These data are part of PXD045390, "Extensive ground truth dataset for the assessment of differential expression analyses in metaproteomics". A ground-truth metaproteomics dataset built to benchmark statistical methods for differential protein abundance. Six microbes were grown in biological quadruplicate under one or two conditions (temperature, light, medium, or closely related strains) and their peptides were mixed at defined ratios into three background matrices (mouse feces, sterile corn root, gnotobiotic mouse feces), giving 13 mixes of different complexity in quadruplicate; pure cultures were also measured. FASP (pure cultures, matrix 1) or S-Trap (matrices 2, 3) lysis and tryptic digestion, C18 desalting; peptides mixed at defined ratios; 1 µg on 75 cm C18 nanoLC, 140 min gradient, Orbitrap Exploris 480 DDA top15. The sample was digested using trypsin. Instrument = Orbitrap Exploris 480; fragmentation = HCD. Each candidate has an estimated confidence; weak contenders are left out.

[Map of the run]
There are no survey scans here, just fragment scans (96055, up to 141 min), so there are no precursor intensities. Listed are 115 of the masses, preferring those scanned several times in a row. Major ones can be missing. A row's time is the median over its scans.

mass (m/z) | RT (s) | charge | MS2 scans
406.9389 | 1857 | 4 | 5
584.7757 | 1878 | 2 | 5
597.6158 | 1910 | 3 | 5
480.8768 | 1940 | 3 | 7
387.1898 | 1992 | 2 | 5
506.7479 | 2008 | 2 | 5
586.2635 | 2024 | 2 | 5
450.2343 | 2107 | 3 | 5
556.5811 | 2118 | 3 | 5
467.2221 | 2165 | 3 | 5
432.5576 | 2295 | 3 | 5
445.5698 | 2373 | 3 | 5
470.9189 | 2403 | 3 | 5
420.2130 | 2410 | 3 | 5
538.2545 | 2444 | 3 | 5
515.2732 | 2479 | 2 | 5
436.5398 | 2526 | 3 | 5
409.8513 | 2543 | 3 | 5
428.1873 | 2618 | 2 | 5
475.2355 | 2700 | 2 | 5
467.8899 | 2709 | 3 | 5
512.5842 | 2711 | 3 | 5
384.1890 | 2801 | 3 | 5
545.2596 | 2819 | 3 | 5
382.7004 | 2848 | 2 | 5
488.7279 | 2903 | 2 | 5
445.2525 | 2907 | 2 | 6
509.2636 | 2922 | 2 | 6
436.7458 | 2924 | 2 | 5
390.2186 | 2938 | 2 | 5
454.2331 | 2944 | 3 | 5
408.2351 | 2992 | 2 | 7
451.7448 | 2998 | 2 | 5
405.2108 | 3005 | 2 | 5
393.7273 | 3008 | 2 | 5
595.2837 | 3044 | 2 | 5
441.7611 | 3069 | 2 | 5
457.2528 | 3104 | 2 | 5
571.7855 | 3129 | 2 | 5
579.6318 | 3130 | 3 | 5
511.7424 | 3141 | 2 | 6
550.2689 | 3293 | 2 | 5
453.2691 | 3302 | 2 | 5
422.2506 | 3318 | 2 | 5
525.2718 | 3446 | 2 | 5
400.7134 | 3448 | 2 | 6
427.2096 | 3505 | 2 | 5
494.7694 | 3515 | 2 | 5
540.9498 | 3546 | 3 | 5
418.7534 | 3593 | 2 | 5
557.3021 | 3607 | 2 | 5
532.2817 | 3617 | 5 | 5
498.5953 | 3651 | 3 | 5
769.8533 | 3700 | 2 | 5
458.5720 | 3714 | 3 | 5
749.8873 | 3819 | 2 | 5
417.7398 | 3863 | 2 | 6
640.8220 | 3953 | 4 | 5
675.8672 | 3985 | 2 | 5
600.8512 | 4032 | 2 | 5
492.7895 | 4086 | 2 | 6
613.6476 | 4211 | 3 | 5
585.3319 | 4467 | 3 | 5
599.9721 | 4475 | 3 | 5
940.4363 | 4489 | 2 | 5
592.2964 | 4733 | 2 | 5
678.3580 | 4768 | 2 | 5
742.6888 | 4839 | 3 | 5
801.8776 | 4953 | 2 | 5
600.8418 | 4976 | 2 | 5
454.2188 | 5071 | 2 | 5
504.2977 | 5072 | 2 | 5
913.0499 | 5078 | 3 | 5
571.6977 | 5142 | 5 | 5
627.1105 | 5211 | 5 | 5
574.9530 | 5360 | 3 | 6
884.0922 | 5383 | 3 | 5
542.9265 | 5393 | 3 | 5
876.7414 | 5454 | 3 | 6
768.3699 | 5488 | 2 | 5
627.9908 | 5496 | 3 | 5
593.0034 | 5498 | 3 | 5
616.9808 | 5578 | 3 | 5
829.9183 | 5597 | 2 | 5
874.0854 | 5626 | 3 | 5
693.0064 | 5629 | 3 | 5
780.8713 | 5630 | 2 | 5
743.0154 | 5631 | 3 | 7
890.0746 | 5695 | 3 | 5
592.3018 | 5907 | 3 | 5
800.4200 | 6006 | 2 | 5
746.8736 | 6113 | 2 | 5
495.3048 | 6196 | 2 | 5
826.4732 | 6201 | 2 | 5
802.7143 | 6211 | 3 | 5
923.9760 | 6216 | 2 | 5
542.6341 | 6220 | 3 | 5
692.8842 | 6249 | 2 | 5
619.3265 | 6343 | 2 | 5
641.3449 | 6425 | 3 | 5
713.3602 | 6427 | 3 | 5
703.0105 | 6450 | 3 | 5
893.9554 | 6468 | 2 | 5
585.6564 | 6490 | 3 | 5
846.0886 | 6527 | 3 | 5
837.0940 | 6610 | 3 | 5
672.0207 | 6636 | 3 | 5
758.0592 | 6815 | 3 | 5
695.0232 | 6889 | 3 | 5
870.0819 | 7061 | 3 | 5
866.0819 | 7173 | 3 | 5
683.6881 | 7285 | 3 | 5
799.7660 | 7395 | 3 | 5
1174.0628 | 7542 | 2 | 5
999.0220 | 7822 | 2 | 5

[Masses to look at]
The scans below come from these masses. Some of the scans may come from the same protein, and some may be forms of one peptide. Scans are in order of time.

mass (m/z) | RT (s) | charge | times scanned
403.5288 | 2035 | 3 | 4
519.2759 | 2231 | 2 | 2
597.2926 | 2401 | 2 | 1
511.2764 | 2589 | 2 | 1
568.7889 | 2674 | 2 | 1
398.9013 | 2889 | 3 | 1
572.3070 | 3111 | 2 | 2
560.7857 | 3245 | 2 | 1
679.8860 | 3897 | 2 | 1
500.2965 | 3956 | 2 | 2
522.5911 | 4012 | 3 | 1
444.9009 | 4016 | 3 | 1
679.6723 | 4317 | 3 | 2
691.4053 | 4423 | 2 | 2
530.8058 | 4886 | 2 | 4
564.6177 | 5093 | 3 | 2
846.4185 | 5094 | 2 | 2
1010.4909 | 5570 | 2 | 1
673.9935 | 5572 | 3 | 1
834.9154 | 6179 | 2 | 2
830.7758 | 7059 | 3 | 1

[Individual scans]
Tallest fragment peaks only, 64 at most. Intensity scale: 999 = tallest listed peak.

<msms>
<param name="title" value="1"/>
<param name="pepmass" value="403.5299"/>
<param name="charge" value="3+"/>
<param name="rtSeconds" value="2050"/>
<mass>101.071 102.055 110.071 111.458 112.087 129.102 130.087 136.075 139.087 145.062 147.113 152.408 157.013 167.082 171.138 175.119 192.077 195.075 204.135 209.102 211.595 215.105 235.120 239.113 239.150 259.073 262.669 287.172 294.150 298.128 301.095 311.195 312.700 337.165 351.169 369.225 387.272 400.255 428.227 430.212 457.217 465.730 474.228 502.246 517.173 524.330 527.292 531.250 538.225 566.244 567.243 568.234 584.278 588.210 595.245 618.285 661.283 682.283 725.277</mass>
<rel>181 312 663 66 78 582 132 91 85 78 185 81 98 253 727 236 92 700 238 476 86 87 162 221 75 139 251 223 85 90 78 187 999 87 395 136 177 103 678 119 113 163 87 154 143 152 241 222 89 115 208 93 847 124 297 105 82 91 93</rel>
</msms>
Best candidate: GRVDVSGDM(ox)TR
Reliability: 55%
From: Glutamate synthase [NADPH] large chain (gltB, Q1MBV9, Rhizobium johnstonii), if the peptide is right
Assignments:
immonium R-NH3	112.087
y1	175.119
y5++	298.128
b4	428.227
y4-CH4SO	474.228
b5	527.292
y5-CH4SO	531.250
y4	538.225
y5	595.245
y6-CH4SO	618.285
y6	682.283

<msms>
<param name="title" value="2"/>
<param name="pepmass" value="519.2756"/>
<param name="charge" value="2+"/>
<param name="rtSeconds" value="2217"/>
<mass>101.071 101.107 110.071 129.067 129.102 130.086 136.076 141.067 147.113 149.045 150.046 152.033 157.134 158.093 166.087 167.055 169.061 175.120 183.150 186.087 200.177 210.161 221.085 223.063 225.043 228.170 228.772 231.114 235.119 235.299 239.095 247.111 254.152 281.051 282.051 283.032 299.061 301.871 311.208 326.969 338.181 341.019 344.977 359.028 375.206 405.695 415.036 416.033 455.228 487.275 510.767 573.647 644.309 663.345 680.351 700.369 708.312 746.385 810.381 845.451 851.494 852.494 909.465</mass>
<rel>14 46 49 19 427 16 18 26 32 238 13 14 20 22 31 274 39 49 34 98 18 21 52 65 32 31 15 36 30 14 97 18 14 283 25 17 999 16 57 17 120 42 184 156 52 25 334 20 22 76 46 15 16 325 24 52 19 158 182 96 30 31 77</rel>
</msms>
Best candidate: KVM(ox)PVEYR
Reliability: 99%
From: Glutamate synthase [NADPH] large chain (gltB, Q1MBV9, Rhizobium johnstonii)
Assignments:
a1	101.107
immonium Y	136.076
y1-NH3	158.093
y1	175.120
a2	200.177
b2-H2O	210.161
b2	228.170
b3-CH4SO	311.208
y2	338.181
b3	375.206
y6++	405.695
y7++	455.228
p-CH4SO++	487.275
p-NH3++	510.767
y5	663.345
b6	700.369
y6-CH4SO	746.385
y6	810.381
y7-CH4SO	845.451

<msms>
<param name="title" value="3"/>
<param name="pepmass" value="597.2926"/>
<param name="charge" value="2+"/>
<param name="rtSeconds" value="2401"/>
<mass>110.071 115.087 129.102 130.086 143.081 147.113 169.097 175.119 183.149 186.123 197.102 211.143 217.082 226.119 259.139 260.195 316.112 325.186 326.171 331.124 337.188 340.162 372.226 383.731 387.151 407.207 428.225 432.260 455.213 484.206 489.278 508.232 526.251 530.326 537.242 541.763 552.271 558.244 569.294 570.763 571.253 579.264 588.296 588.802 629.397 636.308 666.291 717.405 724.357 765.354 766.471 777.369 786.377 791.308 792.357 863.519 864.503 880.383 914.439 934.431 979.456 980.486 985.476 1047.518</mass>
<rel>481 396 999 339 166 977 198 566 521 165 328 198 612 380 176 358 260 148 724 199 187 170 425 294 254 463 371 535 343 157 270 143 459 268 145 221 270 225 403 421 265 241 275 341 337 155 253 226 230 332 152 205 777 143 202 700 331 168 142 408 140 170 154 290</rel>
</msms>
Best candidate: GRVDVSGDMTR via the M+1 peak
Reliability: 99%
From: Glutamate synthase [NADPH] large chain (gltB, Q1MBV9, Rhizobium johnstonii)
Assignments:
y1	175.119
b2-NH3	197.102
y2-NH3	259.139
y3	407.207
b4	428.225
y5	579.264
y6	666.291
y7	765.354
b8	786.377
y8	880.383
y9	979.456

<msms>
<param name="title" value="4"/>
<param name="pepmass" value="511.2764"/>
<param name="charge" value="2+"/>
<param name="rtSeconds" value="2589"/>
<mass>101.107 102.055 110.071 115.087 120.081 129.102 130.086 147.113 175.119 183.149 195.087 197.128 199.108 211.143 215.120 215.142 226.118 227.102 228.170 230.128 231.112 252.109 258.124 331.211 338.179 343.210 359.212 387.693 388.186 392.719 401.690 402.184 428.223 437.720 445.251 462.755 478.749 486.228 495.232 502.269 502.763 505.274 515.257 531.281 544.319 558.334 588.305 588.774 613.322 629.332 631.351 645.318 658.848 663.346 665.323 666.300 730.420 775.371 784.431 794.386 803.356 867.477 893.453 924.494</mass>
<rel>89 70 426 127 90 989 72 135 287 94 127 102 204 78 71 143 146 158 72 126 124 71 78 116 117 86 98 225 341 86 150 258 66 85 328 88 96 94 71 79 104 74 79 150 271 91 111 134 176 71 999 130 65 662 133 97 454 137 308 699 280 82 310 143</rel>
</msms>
Compared with scan 2, the neutral mass is about 16.00 Da lighter. Recurring here: that scan's b2, y1, y2 and y5. Shifted by that mass: scan 2's b3 to 359.212, y6 to 794.386.
Best candidate: KVMPVEYR
Reliability: 99%
From: Glutamate synthase [NADPH] large chain (gltB, Q1MBV9, Rhizobium johnstonii)
Assignments:
a1	101.107
immonium E	102.055
y1	175.119
b2-NH3	211.143
b2	228.170
y2	338.179
b3	359.212
p-H2O++	502.269
p-NH3++	502.763
y5	663.346
y6	794.386
y7	893.453

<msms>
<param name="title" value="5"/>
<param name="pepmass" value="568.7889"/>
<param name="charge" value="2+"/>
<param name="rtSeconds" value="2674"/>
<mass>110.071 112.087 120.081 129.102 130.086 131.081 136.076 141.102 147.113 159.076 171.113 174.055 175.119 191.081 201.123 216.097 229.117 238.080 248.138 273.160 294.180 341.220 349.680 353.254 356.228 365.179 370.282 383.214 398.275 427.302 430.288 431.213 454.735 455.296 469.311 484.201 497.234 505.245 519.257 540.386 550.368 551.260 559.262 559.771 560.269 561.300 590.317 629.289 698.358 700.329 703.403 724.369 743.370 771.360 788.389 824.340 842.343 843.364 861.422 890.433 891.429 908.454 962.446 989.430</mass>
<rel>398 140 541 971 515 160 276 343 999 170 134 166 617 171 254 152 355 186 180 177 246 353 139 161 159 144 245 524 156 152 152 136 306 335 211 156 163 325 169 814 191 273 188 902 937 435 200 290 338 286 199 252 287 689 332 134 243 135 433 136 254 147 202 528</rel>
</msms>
Best candidate: SAGAM(ox)LSGEVAK
Reliability: 75%
Could also be: VETFDDVRR 5%
Another sequence also explains some of the peaks.
From: Glutamate synthase [NADPH] large chain (gltB, Q1MBV9, Rhizobium johnstonii), if the peptide is right
Assignments (first sequence):
y1-H2O	129.102
y1-NH3	130.086
a2	131.081
y1	147.113
b2	159.076
y2-NH3	201.123
b3	216.097
p-H2O++	559.771
p-NH3++	560.269
y6	590.317
y7	703.403

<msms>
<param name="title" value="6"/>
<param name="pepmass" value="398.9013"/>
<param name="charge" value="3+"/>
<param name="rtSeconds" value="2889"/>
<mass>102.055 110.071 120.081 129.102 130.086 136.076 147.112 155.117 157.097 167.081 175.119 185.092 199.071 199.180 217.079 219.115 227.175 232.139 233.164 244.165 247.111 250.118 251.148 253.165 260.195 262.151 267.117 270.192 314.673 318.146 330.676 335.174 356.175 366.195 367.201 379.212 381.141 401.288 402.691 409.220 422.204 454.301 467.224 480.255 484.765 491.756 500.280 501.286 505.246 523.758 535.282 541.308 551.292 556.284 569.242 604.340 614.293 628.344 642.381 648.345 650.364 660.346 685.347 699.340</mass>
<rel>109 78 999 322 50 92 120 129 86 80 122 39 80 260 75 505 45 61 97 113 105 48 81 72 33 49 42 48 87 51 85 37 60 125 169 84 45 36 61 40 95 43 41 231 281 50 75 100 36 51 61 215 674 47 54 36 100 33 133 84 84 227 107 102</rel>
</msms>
Best candidate: IIIRPPENSR
Reliability: 80%
From: Glutamate synthase [NADPH] large chain (gltB, Q1MBV9, Rhizobium johnstonii), if the peptide is right
Assignments:
immonium E	102.055
y1	175.119
a2	199.180
b2	227.175
y2	262.151
y8++	484.765
y9++	541.308
y6	699.340
Probably mixed in: M(ox)VATFGR, 2+, precursor 399.20. Ions: y2 232.139, b2 247.111, b3 318.146, y4 480.255, y5 551.292, y6 650.364

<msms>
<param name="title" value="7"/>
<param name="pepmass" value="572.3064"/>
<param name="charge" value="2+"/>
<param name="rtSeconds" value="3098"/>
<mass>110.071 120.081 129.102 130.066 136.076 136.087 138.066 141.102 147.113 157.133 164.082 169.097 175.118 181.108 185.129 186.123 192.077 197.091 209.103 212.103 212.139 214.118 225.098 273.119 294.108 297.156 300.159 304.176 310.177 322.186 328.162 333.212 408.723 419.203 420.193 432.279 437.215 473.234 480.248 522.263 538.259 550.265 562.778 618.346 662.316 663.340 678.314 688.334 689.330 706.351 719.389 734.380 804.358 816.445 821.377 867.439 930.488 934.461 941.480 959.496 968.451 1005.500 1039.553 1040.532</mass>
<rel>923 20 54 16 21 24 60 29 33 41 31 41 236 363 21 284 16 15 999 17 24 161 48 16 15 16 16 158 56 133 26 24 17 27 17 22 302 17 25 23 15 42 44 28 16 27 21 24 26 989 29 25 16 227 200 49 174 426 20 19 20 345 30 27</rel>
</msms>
Best candidate: NVNPTADVSVK
Reliability: 90%
From: Glutamate synthase [NADPH] large chain (gltB, Q1MBV9, Rhizobium johnstonii)
Assignments:
y1-H2O	129.102
y1	147.113
a2	186.123
b2-NH3	197.091
b2	214.118
b3	328.162
y3	333.212
y8++	408.723
y4	432.279
y6	618.346
y7	719.389
y8	816.445
y9	930.488
Probably mixed in: HAIDPATFDR, 2+, precursor 571.78. Ions: y1 175.118, b2 209.103, b3 322.186, b4 437.215, y4 538.259, b7 706.351, y7 821.377, y8 934.461, b9 968.451, y9 1005.500

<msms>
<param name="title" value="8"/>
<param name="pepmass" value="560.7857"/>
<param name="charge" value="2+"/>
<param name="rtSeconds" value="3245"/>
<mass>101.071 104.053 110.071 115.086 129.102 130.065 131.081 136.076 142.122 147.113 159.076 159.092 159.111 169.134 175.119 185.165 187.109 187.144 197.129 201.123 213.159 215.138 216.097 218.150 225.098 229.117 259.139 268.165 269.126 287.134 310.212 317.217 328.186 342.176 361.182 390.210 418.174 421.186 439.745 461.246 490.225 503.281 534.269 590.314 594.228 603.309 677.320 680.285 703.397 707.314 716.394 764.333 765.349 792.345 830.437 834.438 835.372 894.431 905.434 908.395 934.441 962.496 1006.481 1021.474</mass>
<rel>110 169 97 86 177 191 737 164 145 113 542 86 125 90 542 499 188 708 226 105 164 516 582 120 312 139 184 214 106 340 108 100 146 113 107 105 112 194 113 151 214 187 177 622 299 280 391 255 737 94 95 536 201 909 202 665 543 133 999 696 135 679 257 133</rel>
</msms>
Best candidate: SAGAMLSGEVAK
Reliability: 99%
From: Glutamate synthase [NADPH] large chain (gltB, Q1MBV9, Rhizobium johnstonii)
Assignments:
immonium M	104.053
y1-H2O	129.102
a2	131.081
y1	147.113
b2	159.076
y2-NH3	201.123
b3	216.097
y2	218.150
a4	259.139
b4-H2O	269.126
b4	287.134
y3	317.217
b5	418.174
y5	503.281
y6	590.314
y7	703.397
y8	834.438
y10	962.496
Probably mixed in: LTLDDTASGAR, 2+, precursor 560.28. Ions: y1 175.119, b2 215.138, y4 390.210, y5 461.246, y7 677.320, y8 792.345, y9 905.434, y10 1006.481

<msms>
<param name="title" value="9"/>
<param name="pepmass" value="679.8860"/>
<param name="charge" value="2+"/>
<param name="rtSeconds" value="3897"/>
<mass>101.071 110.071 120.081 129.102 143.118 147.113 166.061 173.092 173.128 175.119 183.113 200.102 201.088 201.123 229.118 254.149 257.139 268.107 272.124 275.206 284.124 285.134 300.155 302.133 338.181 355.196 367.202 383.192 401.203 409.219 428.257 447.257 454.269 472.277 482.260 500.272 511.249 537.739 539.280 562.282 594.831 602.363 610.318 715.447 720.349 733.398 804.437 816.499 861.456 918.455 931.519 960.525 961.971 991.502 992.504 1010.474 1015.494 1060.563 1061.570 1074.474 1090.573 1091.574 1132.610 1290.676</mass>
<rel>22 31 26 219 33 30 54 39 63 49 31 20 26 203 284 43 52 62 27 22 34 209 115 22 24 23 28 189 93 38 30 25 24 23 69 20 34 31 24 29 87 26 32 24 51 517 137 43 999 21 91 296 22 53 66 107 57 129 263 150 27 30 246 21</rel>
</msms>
Best candidate: GLKEDTINVTLR
Reliability: 90%
From: Glutamate synthase [NADPH] large chain (gltB, Q1MBV9, Rhizobium johnstonii)
Assignments:
a2	143.118
y1	175.119
b4	428.257
y10++	594.831
y5	602.363
y6	715.447
y7	816.499
y8	931.519
y9	1060.563
Probably mixed in: VEATVGAPQVAYR, 2+, precursor 680.86. Ions: b2 229.118, b3 300.155, y2 338.181, b4 401.203, y3 409.219, b5 500.272, y6 733.398, y7 804.437, y8 861.456, y9 960.525, y10 1061.570, y11 1132.610

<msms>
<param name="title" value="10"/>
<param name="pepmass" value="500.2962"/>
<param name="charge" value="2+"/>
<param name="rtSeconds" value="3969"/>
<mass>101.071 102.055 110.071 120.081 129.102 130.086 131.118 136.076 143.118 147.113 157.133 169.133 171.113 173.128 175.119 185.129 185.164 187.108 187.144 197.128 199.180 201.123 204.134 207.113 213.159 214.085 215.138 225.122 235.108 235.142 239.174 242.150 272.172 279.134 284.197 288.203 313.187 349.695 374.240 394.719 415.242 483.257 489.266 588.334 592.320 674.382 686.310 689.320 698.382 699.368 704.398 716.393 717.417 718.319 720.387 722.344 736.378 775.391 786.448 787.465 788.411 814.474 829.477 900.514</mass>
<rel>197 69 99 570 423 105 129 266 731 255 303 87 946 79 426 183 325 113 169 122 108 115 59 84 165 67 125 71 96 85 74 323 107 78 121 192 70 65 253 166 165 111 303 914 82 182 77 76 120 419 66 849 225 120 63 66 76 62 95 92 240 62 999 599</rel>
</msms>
Best candidate: VALQVDGGLK
Reliability: 99%
From: Glutamate synthase [NADPH] large chain (gltB, Q1MBV9, Rhizobium johnstonii)
Assignments:
immonium Q	101.071
y1-H2O	129.102
y1-NH3	130.086
a2	143.118
y1	147.113
int(AL-CO)	157.133
b2	171.113
int(AL)	185.129
int(LQ)	242.150
b3	284.197
int(ALQ)	313.187
y7-H2O++	349.695
y4	374.240
y8++	415.242
y5	489.266
y6	588.334
y7-H2O	698.382
y7-NH3	699.368
y7	716.393
y8	829.477
y9	900.514

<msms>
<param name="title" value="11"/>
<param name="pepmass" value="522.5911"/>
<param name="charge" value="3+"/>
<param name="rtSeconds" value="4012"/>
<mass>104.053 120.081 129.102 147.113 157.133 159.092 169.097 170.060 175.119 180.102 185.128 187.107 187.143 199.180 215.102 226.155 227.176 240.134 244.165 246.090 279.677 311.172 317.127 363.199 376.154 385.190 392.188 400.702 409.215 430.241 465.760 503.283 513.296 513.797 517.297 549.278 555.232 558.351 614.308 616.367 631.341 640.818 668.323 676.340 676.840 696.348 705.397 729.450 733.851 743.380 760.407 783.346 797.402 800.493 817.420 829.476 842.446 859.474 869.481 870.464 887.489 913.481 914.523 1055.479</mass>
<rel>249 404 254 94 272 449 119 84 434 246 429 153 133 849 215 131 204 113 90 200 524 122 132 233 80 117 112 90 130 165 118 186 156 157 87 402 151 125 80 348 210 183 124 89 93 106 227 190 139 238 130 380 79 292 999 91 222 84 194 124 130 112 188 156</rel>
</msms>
Best candidate: VDAPKEETFWTSR
Reliability: 99%
From: Glutamate synthase [NADPH] large chain (gltB, Q1MBV9, Rhizobium johnstonii)
Assignments:
immonium F	120.081
immonium W	159.092
y1	175.119
a2	187.107
b2	215.102
y3	363.199
b7++	385.190
y4	549.278
y10++	640.818
y11++	676.340
y11++ isotope	676.840
y5	696.348
y12++	733.851
y6	797.402
y8	1055.479
Probably mixed in: MNAIVEQLK, 2+, precursor 523.29. Ions: y1 147.113, b2 246.090, b3 317.127, y4 517.297, y5 616.367, y6 729.450, y7 800.493

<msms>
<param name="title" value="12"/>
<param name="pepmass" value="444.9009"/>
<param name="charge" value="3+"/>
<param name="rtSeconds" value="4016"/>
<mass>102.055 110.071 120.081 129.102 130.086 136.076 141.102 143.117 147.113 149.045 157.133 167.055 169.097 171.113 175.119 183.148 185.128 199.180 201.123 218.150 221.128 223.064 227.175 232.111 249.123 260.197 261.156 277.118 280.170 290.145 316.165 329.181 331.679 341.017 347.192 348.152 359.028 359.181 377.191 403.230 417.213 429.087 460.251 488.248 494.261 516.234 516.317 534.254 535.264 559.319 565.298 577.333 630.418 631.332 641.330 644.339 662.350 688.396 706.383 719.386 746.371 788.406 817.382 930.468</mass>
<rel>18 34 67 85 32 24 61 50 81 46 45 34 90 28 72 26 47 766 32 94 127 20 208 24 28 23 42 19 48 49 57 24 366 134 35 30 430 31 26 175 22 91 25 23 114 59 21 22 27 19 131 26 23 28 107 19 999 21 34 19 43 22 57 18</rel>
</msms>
Best candidate: (pyro)-QKHPIDDILDR
Reliability: 90%
From: Glutamate synthase [NADPH] large chain (gltB, Q1MBV9, Rhizobium johnstonii)
Assignments:
immonium H	110.071
y1	175.119
y2	290.145
b3-H2O	359.181
b3	377.191
y3	403.230
y4	516.317
y6	746.371
b7	817.382
b8	930.468
Probably mixed in: IIPAFEAK, 2+, precursor 444.76. Ions: y1 147.113, y2 218.150, b2 227.175, y3 347.192, y4 494.261, y5 565.298, y6 662.350

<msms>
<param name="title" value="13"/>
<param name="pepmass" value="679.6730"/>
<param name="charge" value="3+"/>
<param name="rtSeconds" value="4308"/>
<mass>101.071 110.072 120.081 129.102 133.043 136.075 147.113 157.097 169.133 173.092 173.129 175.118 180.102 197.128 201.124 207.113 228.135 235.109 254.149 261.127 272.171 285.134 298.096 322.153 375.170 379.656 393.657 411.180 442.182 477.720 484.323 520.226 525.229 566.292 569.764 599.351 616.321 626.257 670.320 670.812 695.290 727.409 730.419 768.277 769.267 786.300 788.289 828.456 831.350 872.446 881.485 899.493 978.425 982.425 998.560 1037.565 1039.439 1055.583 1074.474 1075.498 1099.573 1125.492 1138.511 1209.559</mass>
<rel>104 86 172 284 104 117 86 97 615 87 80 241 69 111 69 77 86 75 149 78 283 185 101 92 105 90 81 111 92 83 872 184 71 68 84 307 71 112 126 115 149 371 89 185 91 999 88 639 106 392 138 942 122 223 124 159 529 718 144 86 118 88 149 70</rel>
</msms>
Best candidate: C(cam)HLNTC(cam)PVGVATQDPVLR
Reliability: 99%
From: Glutamate synthase [NADPH] large chain (gltB, Q1MBV9, Rhizobium johnstonii)
Assignments:
immonium Q	101.071
immonium H	110.072
int(VG-CO)	129.102
a1	133.043
int(VG)	157.097
int(PV-CO)	169.133
int(AT)	173.092
y1	175.118
int(PV)	197.128
int(LN)	228.135
int(PVG)	254.149
b2	298.096
b6++	393.657
b3	411.180
b7++	442.182
y4	484.323
b9++	520.226
b4	525.229
b10++	569.764
y5	599.351
y6	727.409
b6-NH3	769.267
b6	786.300
y7	828.456
y8-H2O	881.485
y8	899.493
b8	982.425
y9	998.560
y10-H2O	1037.565
b9	1039.439
y10	1055.583
b10	1138.511
b11	1209.559

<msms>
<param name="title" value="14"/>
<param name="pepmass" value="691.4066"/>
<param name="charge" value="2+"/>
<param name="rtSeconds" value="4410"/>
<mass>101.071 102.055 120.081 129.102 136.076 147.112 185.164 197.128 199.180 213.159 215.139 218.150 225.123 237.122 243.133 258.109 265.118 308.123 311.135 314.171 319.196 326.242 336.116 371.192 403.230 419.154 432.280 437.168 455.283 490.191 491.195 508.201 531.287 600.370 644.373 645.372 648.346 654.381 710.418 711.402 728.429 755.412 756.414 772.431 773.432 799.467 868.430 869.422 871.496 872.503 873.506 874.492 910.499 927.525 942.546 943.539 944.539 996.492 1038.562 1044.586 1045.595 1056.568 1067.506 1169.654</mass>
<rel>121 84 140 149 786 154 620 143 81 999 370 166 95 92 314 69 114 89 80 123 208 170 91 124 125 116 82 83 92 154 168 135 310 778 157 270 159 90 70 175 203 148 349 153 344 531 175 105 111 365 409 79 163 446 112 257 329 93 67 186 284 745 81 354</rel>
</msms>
Best candidate: VLIEQAQPALTAK
Reliability: 99%
From: Glutamate synthase [NADPH] large chain (gltB, Q1MBV9, Rhizobium johnstonii)
Assignments:
immonium Q	101.071
immonium E	102.055
y1-H2O	129.102
y1	147.112
a2	185.164
int(LT-H2O)	197.128
b2	213.159
int(LT)	215.139
y2	218.150
int(IE-H2O)	225.123
int(IE)	243.133
int(EQ)	258.109
y3	319.196
b3	326.242
int(IEQ)	371.192
y4	432.280
b4	455.283
y6	600.370
b6	654.381
y7-H2O	710.418
y7-NH3	711.402
y7	728.429
y8	799.467
y9-NH3	910.499
y9	927.525
y10-H2O	1038.562
b10-H2O	1045.595
y10	1056.568
y11	1169.654

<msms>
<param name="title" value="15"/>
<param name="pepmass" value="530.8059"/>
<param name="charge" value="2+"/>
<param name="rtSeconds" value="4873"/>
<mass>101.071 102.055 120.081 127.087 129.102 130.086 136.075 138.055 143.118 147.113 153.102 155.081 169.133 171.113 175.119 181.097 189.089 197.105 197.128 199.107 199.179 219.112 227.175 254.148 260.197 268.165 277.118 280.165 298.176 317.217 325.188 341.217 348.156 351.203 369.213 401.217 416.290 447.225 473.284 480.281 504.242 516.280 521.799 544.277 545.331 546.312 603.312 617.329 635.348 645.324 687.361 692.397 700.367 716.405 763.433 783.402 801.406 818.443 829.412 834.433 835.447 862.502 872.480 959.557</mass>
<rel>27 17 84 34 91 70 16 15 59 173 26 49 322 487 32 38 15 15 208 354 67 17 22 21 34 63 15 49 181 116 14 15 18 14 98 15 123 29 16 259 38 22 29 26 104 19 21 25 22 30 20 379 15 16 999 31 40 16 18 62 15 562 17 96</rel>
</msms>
Best candidate: TPVAFEVGIK
Reliability: 99%
From: Glutamate synthase [NADPH] large chain (gltB, Q1MBV9, Rhizobium johnstonii)
Assignments:
immonium E	102.055
immonium F	120.081
y1-H2O	129.102
y1-NH3	130.086
y1	147.113
int(PV-CO)	169.133
a2	171.113
b2-H2O	181.097
int(PV)	197.128
b2	199.107
int(AF)	219.112
y2	260.197
int(PVA)	268.165
int(FE)	277.118
b3-H2O	280.165
b3	298.176
y3	317.217
a4	341.217
int(AFE)	348.156
b4-H2O	351.203
b4	369.213
y4	416.290
int(VAFE)	447.225
y9++	480.281
b5	516.280
p-H2O++	521.799
int(PVAFE)	544.277
y5	545.331
a6	617.329
b6	645.324
y6	692.397
y7	763.433
b8-H2O	783.402
b8	801.406
y8	862.502
y9	959.557

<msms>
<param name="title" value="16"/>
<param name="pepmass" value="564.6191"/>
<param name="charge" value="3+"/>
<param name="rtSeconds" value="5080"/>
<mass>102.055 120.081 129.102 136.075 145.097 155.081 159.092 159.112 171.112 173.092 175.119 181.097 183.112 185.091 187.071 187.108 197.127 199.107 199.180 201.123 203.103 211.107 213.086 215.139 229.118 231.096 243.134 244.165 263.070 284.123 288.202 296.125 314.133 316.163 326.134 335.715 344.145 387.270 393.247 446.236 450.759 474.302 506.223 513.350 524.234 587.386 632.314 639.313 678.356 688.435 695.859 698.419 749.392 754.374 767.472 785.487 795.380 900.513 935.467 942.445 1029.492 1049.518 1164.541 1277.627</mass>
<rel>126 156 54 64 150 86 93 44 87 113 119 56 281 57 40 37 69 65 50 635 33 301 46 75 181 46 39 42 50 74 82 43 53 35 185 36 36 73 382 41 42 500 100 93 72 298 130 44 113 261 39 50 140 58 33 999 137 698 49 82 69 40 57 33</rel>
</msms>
Best candidate: ATEILDNWADYRPK
Reliability: 90%
From: Glutamate synthase [NADPH] large chain (gltB, Q1MBV9, Rhizobium johnstonii)
Assignments:
immonium E	102.055
y1-H2O	129.102
immonium Y	136.075
a2	145.097
b2-H2O	155.081
immonium W	159.092
b2	173.092
y2	244.165
b3-H2O	284.123
y10++	639.313
y5	678.356
y11++	695.859
y6	749.392
y7	935.467
y8	1049.518
y9	1164.541
y10	1277.627
Probably mixed in: EVDPTLSVLR, 2+, precursor 564.82. Ions: y1 175.119, b2 229.118, y2 288.202, b3 344.145, y3 387.270, y4 474.302, y5 587.386, y6 688.435, y7 785.487, y8 900.513

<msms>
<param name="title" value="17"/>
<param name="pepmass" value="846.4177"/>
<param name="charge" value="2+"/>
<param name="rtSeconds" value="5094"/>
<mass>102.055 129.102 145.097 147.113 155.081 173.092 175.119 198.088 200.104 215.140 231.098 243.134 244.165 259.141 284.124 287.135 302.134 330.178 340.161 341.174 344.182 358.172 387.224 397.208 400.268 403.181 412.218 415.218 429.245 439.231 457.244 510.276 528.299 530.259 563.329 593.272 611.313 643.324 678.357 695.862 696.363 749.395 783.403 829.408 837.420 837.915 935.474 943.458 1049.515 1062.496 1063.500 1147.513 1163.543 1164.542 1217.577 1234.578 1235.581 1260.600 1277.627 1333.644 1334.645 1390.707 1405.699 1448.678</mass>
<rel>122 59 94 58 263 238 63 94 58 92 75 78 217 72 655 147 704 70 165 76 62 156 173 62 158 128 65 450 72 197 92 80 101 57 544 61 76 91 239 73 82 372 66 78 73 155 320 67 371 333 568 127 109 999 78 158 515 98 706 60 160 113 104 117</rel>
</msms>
The same neutral mass as scan 16, in a different charge state and at about the same time. Shared peaks include scan 16's y2, y5, y6, y7, y8, y9, y10 and y11++.
Best candidate: ATEILDNWADYRPK
Reliability: 90%
From: Glutamate synthase [NADPH] large chain (gltB, Q1MBV9, Rhizobium johnstonii)
Assignments:
immonium E	102.055
y1-H2O	129.102
a2	145.097
y1	147.113
b2-H2O	155.081
b2	173.092
int(EI-CO)	215.140
int(TE)	231.098
int(EI)	243.134
y2	244.165
b3-H2O	284.124
b3	302.134
int(TEI)	344.182
a4	387.224
b4-H2O	397.208
y3	400.268
b4	415.218
b5	528.299
y4	563.329
b6	643.324
y5	678.357
y11++	695.862
y11++ isotope	696.363
y6	749.395
p-H2O++	837.420
p-NH3++	837.915
y7	935.474
b8	943.458
y8	1049.515
y9-NH3	1147.513
y9	1164.542
y10-NH3	1260.600
y10	1277.627
y11	1390.707
b12	1448.678
Probably mixed in: GTGAAVATPMLQDMAEK, 2+, precursor 845.91. Ions: b4 287.135, b5 358.172, y9 1062.496, y10 1163.543, y11 1234.578, y12 1333.644

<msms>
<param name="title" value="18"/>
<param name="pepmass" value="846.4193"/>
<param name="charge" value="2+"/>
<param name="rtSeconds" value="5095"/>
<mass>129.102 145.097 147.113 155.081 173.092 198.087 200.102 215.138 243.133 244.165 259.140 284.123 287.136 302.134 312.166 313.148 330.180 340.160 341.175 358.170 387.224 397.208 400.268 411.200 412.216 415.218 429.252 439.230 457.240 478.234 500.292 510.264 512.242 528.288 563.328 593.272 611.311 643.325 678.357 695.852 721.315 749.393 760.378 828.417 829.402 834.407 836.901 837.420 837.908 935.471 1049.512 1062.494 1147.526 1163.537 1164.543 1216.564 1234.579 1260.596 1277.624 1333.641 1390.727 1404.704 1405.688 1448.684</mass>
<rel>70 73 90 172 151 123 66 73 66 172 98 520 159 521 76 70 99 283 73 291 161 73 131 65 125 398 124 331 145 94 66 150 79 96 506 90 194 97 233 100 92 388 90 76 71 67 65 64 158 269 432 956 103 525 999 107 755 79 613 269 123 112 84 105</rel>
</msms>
The same precursor as scan 17 and at about the same time. Shared peaks include scan 17's y4, y5, y6, y7, y8, y9, y10 and y11++.
Best candidate: ATEILDNWADYRPK
Reliability: 99%
From: Glutamate synthase [NADPH] large chain (gltB, Q1MBV9, Rhizobium johnstonii)
Assignments:
y1-H2O	129.102
a2	145.097
y1	147.113
b2-H2O	155.081
b2	173.092
int(EI-CO)	215.138
int(EI)	243.133
y2	244.165
b3-H2O	284.123
b3	302.134
a4	387.224
b4-H2O	397.208
y3	400.268
b4	415.218
y4	563.328
b6	643.325
y5	678.357
y11++	695.852
y6	749.393
y12++	760.378
p-H2O++	837.420
p-NH3++	837.908
y7	935.471
y8	1049.512
y9	1164.543
y10-NH3	1260.596
y10	1277.624
b12	1448.684
Probably mixed in: GTGAAVATPMLQDMAEK, 2+, precursor 845.91. Ions: b4 287.136, b5 358.170, b6 457.240, y4 478.234, y6 721.315, y9 1062.494, y10 1163.537, y11 1234.579, y12 1333.641

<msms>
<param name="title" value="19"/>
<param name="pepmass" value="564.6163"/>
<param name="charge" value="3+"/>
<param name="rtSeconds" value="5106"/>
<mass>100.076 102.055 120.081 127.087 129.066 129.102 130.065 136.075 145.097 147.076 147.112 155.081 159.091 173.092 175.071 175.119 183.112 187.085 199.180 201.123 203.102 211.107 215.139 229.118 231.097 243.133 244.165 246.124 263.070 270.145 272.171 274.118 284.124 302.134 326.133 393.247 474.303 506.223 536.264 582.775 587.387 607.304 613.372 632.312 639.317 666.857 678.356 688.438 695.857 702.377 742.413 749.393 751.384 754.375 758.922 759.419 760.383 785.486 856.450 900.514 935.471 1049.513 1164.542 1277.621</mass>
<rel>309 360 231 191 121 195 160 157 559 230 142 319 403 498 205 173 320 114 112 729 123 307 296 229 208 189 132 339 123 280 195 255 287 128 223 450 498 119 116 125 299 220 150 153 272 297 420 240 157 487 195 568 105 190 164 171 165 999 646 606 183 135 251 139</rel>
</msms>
The same neutral mass as scan 18, at another charge and at about the same time. Recurring here: that scan's y5, y6, y7, y8, y9, y10, y11++ and y12++.
Best candidate: ATEILDNWADYRPK
Reliability: 99%
From: Glutamate synthase [NADPH] large chain (gltB, Q1MBV9, Rhizobium johnstonii)
Assignments:
immonium E	102.055
y1-H2O	129.102
immonium Y	136.075
a2	145.097
y1	147.112
b2-H2O	155.081
immonium W	159.091
b2	173.092
y2	244.165
b3-H2O	284.124
b3	302.134
y9++	582.775
y10++	639.317
y5	678.356
y11++	695.857
y6	749.393
y12++	760.383
y7	935.471
y8	1049.513
y9	1164.542
y10	1277.621
Probably mixed in: EVDPTLSVLR, 2+, precursor 564.82. Ions: y1 175.119, b2 229.118, y4 474.303, y5 587.387, y6 688.438, y7 785.486, y8 900.514

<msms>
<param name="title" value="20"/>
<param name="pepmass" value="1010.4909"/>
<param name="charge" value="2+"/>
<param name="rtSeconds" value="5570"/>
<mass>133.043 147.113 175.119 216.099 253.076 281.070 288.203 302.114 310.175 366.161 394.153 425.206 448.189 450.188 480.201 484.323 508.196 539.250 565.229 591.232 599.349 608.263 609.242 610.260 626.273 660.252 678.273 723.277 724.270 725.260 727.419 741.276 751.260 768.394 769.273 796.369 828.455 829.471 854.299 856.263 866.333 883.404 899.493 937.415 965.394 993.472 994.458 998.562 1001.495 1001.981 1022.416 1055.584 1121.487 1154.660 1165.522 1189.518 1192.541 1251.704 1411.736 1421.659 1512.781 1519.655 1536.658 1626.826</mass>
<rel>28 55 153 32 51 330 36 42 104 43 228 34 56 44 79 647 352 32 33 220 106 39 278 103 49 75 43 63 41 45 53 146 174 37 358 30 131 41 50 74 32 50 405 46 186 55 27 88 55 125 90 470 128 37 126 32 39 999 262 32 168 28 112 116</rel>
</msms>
Relative to scan 13, this peptide measures about 17.03 Da lighter. Shared peaks include scan 13's y1, y4, y5, y7, y8, y9 and y10. Shifted by that mass: that scan's b2 to 281.070, b3 to 394.153, b4 to 508.196, b6 to 769.273, b8 to 965.394.
Best candidate: C(pyrocam)HLNTC(cam)PVGVATQDPVLR
Reliability: 75%
From: Glutamate synthase [NADPH] large chain (gltB, Q1MBV9, Rhizobium johnstonii), if the peptide is right
Assignments:
immonium C(cam)	133.043
y1	175.119
int(NT)	216.099
a2	253.076
b2	281.070
y2	288.203
a3	366.161
b3	394.153
a4	480.201
y4	484.323
b4	508.196
b5-H2O	591.232
y5	599.349
b5	609.242
a6	741.276
b6-H2O	751.260
b6	769.273
y7	828.455
b7	866.333
y8	899.493
b8	965.394
y9	998.562
p-NH3++	1001.981
b9	1022.416
y10	1055.584
b10	1121.487
y11	1154.660
y12	1251.704
y13	1411.736
y14	1512.781
b14	1536.658
y15	1626.826

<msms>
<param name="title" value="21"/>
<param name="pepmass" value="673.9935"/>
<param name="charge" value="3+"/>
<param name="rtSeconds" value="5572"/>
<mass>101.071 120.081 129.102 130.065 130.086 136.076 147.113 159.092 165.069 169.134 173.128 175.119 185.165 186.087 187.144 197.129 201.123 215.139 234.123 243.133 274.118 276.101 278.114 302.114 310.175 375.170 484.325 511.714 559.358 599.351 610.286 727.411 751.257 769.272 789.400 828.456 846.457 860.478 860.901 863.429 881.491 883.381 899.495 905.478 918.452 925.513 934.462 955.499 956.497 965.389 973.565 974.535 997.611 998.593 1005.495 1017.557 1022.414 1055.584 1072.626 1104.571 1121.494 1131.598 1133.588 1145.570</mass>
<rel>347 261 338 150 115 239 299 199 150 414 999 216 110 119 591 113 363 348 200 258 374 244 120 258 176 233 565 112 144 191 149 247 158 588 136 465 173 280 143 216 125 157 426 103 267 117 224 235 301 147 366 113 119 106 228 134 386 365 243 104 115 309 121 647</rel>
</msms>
Against scan 13, the neutral mass is about 17.04 Da lighter. Shared peaks include that scan's y1, y4, y5, y6, y7, y8 and y10. Moved by the same mass, divided by the ion's charge: that scan's b6 to 769.272, b8 to 965.389, b9 to 1022.414, b9++ to 511.714, b10 to 1121.494.
Best candidate: C(pyrocam)HLNTC(cam)PVGVATQDPVLR
Reliability: 70%
From: Glutamate synthase [NADPH] large chain (gltB, Q1MBV9, Rhizobium johnstonii), if the peptide is right
Assignments:
immonium Q	101.071
y1	175.119
y4	484.325
b9++	511.714
y5	599.351
y6	727.411
b6-H2O	751.257
b6	769.272
y7	828.456
y8-H2O	881.491
y8	899.495
b8	965.389
b9	1022.414
y10	1055.584
b10	1121.494

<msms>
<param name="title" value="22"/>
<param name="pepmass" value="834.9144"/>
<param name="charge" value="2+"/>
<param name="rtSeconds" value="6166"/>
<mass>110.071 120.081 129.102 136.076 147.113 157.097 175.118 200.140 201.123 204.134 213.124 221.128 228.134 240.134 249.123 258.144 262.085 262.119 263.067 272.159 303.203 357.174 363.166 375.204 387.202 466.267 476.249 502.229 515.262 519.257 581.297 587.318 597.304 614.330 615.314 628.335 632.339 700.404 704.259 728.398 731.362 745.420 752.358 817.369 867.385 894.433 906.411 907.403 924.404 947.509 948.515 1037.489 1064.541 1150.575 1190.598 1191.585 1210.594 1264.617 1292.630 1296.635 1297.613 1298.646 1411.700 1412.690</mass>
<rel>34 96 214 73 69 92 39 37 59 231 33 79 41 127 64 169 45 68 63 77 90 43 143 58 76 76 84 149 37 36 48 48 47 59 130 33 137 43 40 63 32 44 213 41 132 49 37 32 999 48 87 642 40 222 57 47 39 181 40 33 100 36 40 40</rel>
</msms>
Best candidate: GVTFNLIGDGNDYVGK
Reliability: 99%
From: Glutamate synthase [NADPH] large chain (gltB, Q1MBV9, Rhizobium johnstonii)
Assignments:
immonium F	120.081
a2	129.102
immonium Y	136.076
y1	147.113
b2	157.097
int(NL-CO)	200.140
int(VT)	201.123
y2	204.134
int(TF-CO)	221.128
int(NL)	228.134
b3-H2O	240.134
int(TF)	249.123
b3	258.144
int(FN)	262.119
y3	303.203
int(TFN)	363.166
int(FNL)	375.204
b4-H2O	387.202
y4	466.267
int(TFNL)	476.249
b5-NH3	502.229
b5	519.257
y5	581.297
b6-H2O	614.330
b6-NH3	615.314
b6	632.339
b7-NH3	728.398
b7	745.420
y7	752.358
y8	867.385
y9	924.404
y10	1037.489
y11	1150.575
y12	1264.617
y13	1411.700

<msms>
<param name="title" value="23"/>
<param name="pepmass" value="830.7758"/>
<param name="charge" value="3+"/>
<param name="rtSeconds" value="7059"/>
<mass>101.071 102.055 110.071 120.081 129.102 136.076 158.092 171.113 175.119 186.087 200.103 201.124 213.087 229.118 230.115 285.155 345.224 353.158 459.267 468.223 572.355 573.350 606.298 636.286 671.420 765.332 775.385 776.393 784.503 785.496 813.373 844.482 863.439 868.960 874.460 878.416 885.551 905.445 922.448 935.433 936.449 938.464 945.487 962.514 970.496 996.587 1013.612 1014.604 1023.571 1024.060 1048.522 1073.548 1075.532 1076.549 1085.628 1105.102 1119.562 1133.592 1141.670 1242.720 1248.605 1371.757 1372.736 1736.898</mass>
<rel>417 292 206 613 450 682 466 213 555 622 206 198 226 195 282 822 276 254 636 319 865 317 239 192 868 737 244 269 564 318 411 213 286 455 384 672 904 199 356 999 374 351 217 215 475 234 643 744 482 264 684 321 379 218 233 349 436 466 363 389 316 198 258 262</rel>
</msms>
Best candidate: HAGSPWEIGLAETQQTLVLNGLR
Reliability: 99%
From: Glutamate synthase [NADPH] large chain (gltB, Q1MBV9, Rhizobium johnstonii)
Assignments:
immonium Q	101.071
immonium E	102.055
immonium H	110.071
y1-NH3	158.092
int(IG)	171.113
y1	175.119
int(TQ)	230.115
int(LNG)	285.155
y3	345.224
b4	353.158
y4	459.267
b9++	468.223
y5	572.355
b6	636.286
y6	671.420
b7	765.332
y7	784.503
b8	878.416
y8	885.551
b9	935.433
y9-NH3	996.587
y9	1013.612
b10	1048.522
b20++	1073.548
b11	1119.562
y10	1141.670
y11	1242.720
b12	1248.605
y12	1371.757

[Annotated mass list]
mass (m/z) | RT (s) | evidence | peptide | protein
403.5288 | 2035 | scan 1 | GRVDVSGDM(ox)TR (uncertain) | gltB, if the peptide is right
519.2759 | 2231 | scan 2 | KVM(ox)PVEYR | gltB
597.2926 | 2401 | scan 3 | GRVDVSGDMTR via the M+1 peak | gltB
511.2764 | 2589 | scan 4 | KVMPVEYR | gltB
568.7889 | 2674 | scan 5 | SAGAM(ox)LSGEVAK (uncertain) | gltB, if the peptide is right
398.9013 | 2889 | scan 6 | IIIRPPENSR (uncertain) | gltB, if the peptide is right
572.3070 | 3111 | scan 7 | NVNPTADVSVK | gltB
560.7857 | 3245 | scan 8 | SAGAMLSGEVAK | gltB
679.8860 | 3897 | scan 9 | GLKEDTINVTLR | gltB
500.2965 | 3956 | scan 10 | VALQVDGGLK | gltB
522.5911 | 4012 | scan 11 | VDAPKEETFWTSR | gltB
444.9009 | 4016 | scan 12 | (pyro)-QKHPIDDILDR | gltB
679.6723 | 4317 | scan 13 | C(cam)HLNTC(cam)PVGVATQDPVLR | gltB
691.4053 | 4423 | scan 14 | VLIEQAQPALTAK | gltB
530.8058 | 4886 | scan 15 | TPVAFEVGIK | gltB
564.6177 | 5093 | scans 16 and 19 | ATEILDNWADYRPK | gltB
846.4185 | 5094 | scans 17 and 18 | ATEILDNWADYRPK | gltB
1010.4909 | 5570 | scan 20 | C(pyrocam)HLNTC(cam)PVGVATQDPVLR (uncertain) | gltB, if the peptide is right
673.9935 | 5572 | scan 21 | C(pyrocam)HLNTC(cam)PVGVATQDPVLR (uncertain) | gltB, if the peptide is right
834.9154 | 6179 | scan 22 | GVTFNLIGDGNDYVGK | gltB
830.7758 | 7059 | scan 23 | HAGSPWEIGLAETQQTLVLNGLR | gltB

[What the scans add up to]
- Scans 2, 3, 4, 7, 8, 9, 10, 11, 12, 13, 14, 15, 16, 17, 18, 19, 22 and 23: 14 peptides of Glutamate synthase [NADPH] large chain (gltB, Q1MBV9, Rhizobium johnstonii). These scans cover residues 1054-1064, 1105-1127, 1130-1139, 1173-1190, 1256-1302, 1307-1318, 1324-1335, 1349-1364, 1502-1512, 1534-1547 and 1550-1557 of its 1573 residues. Scans 1, 5, 6, 20 and 21 may belong here too.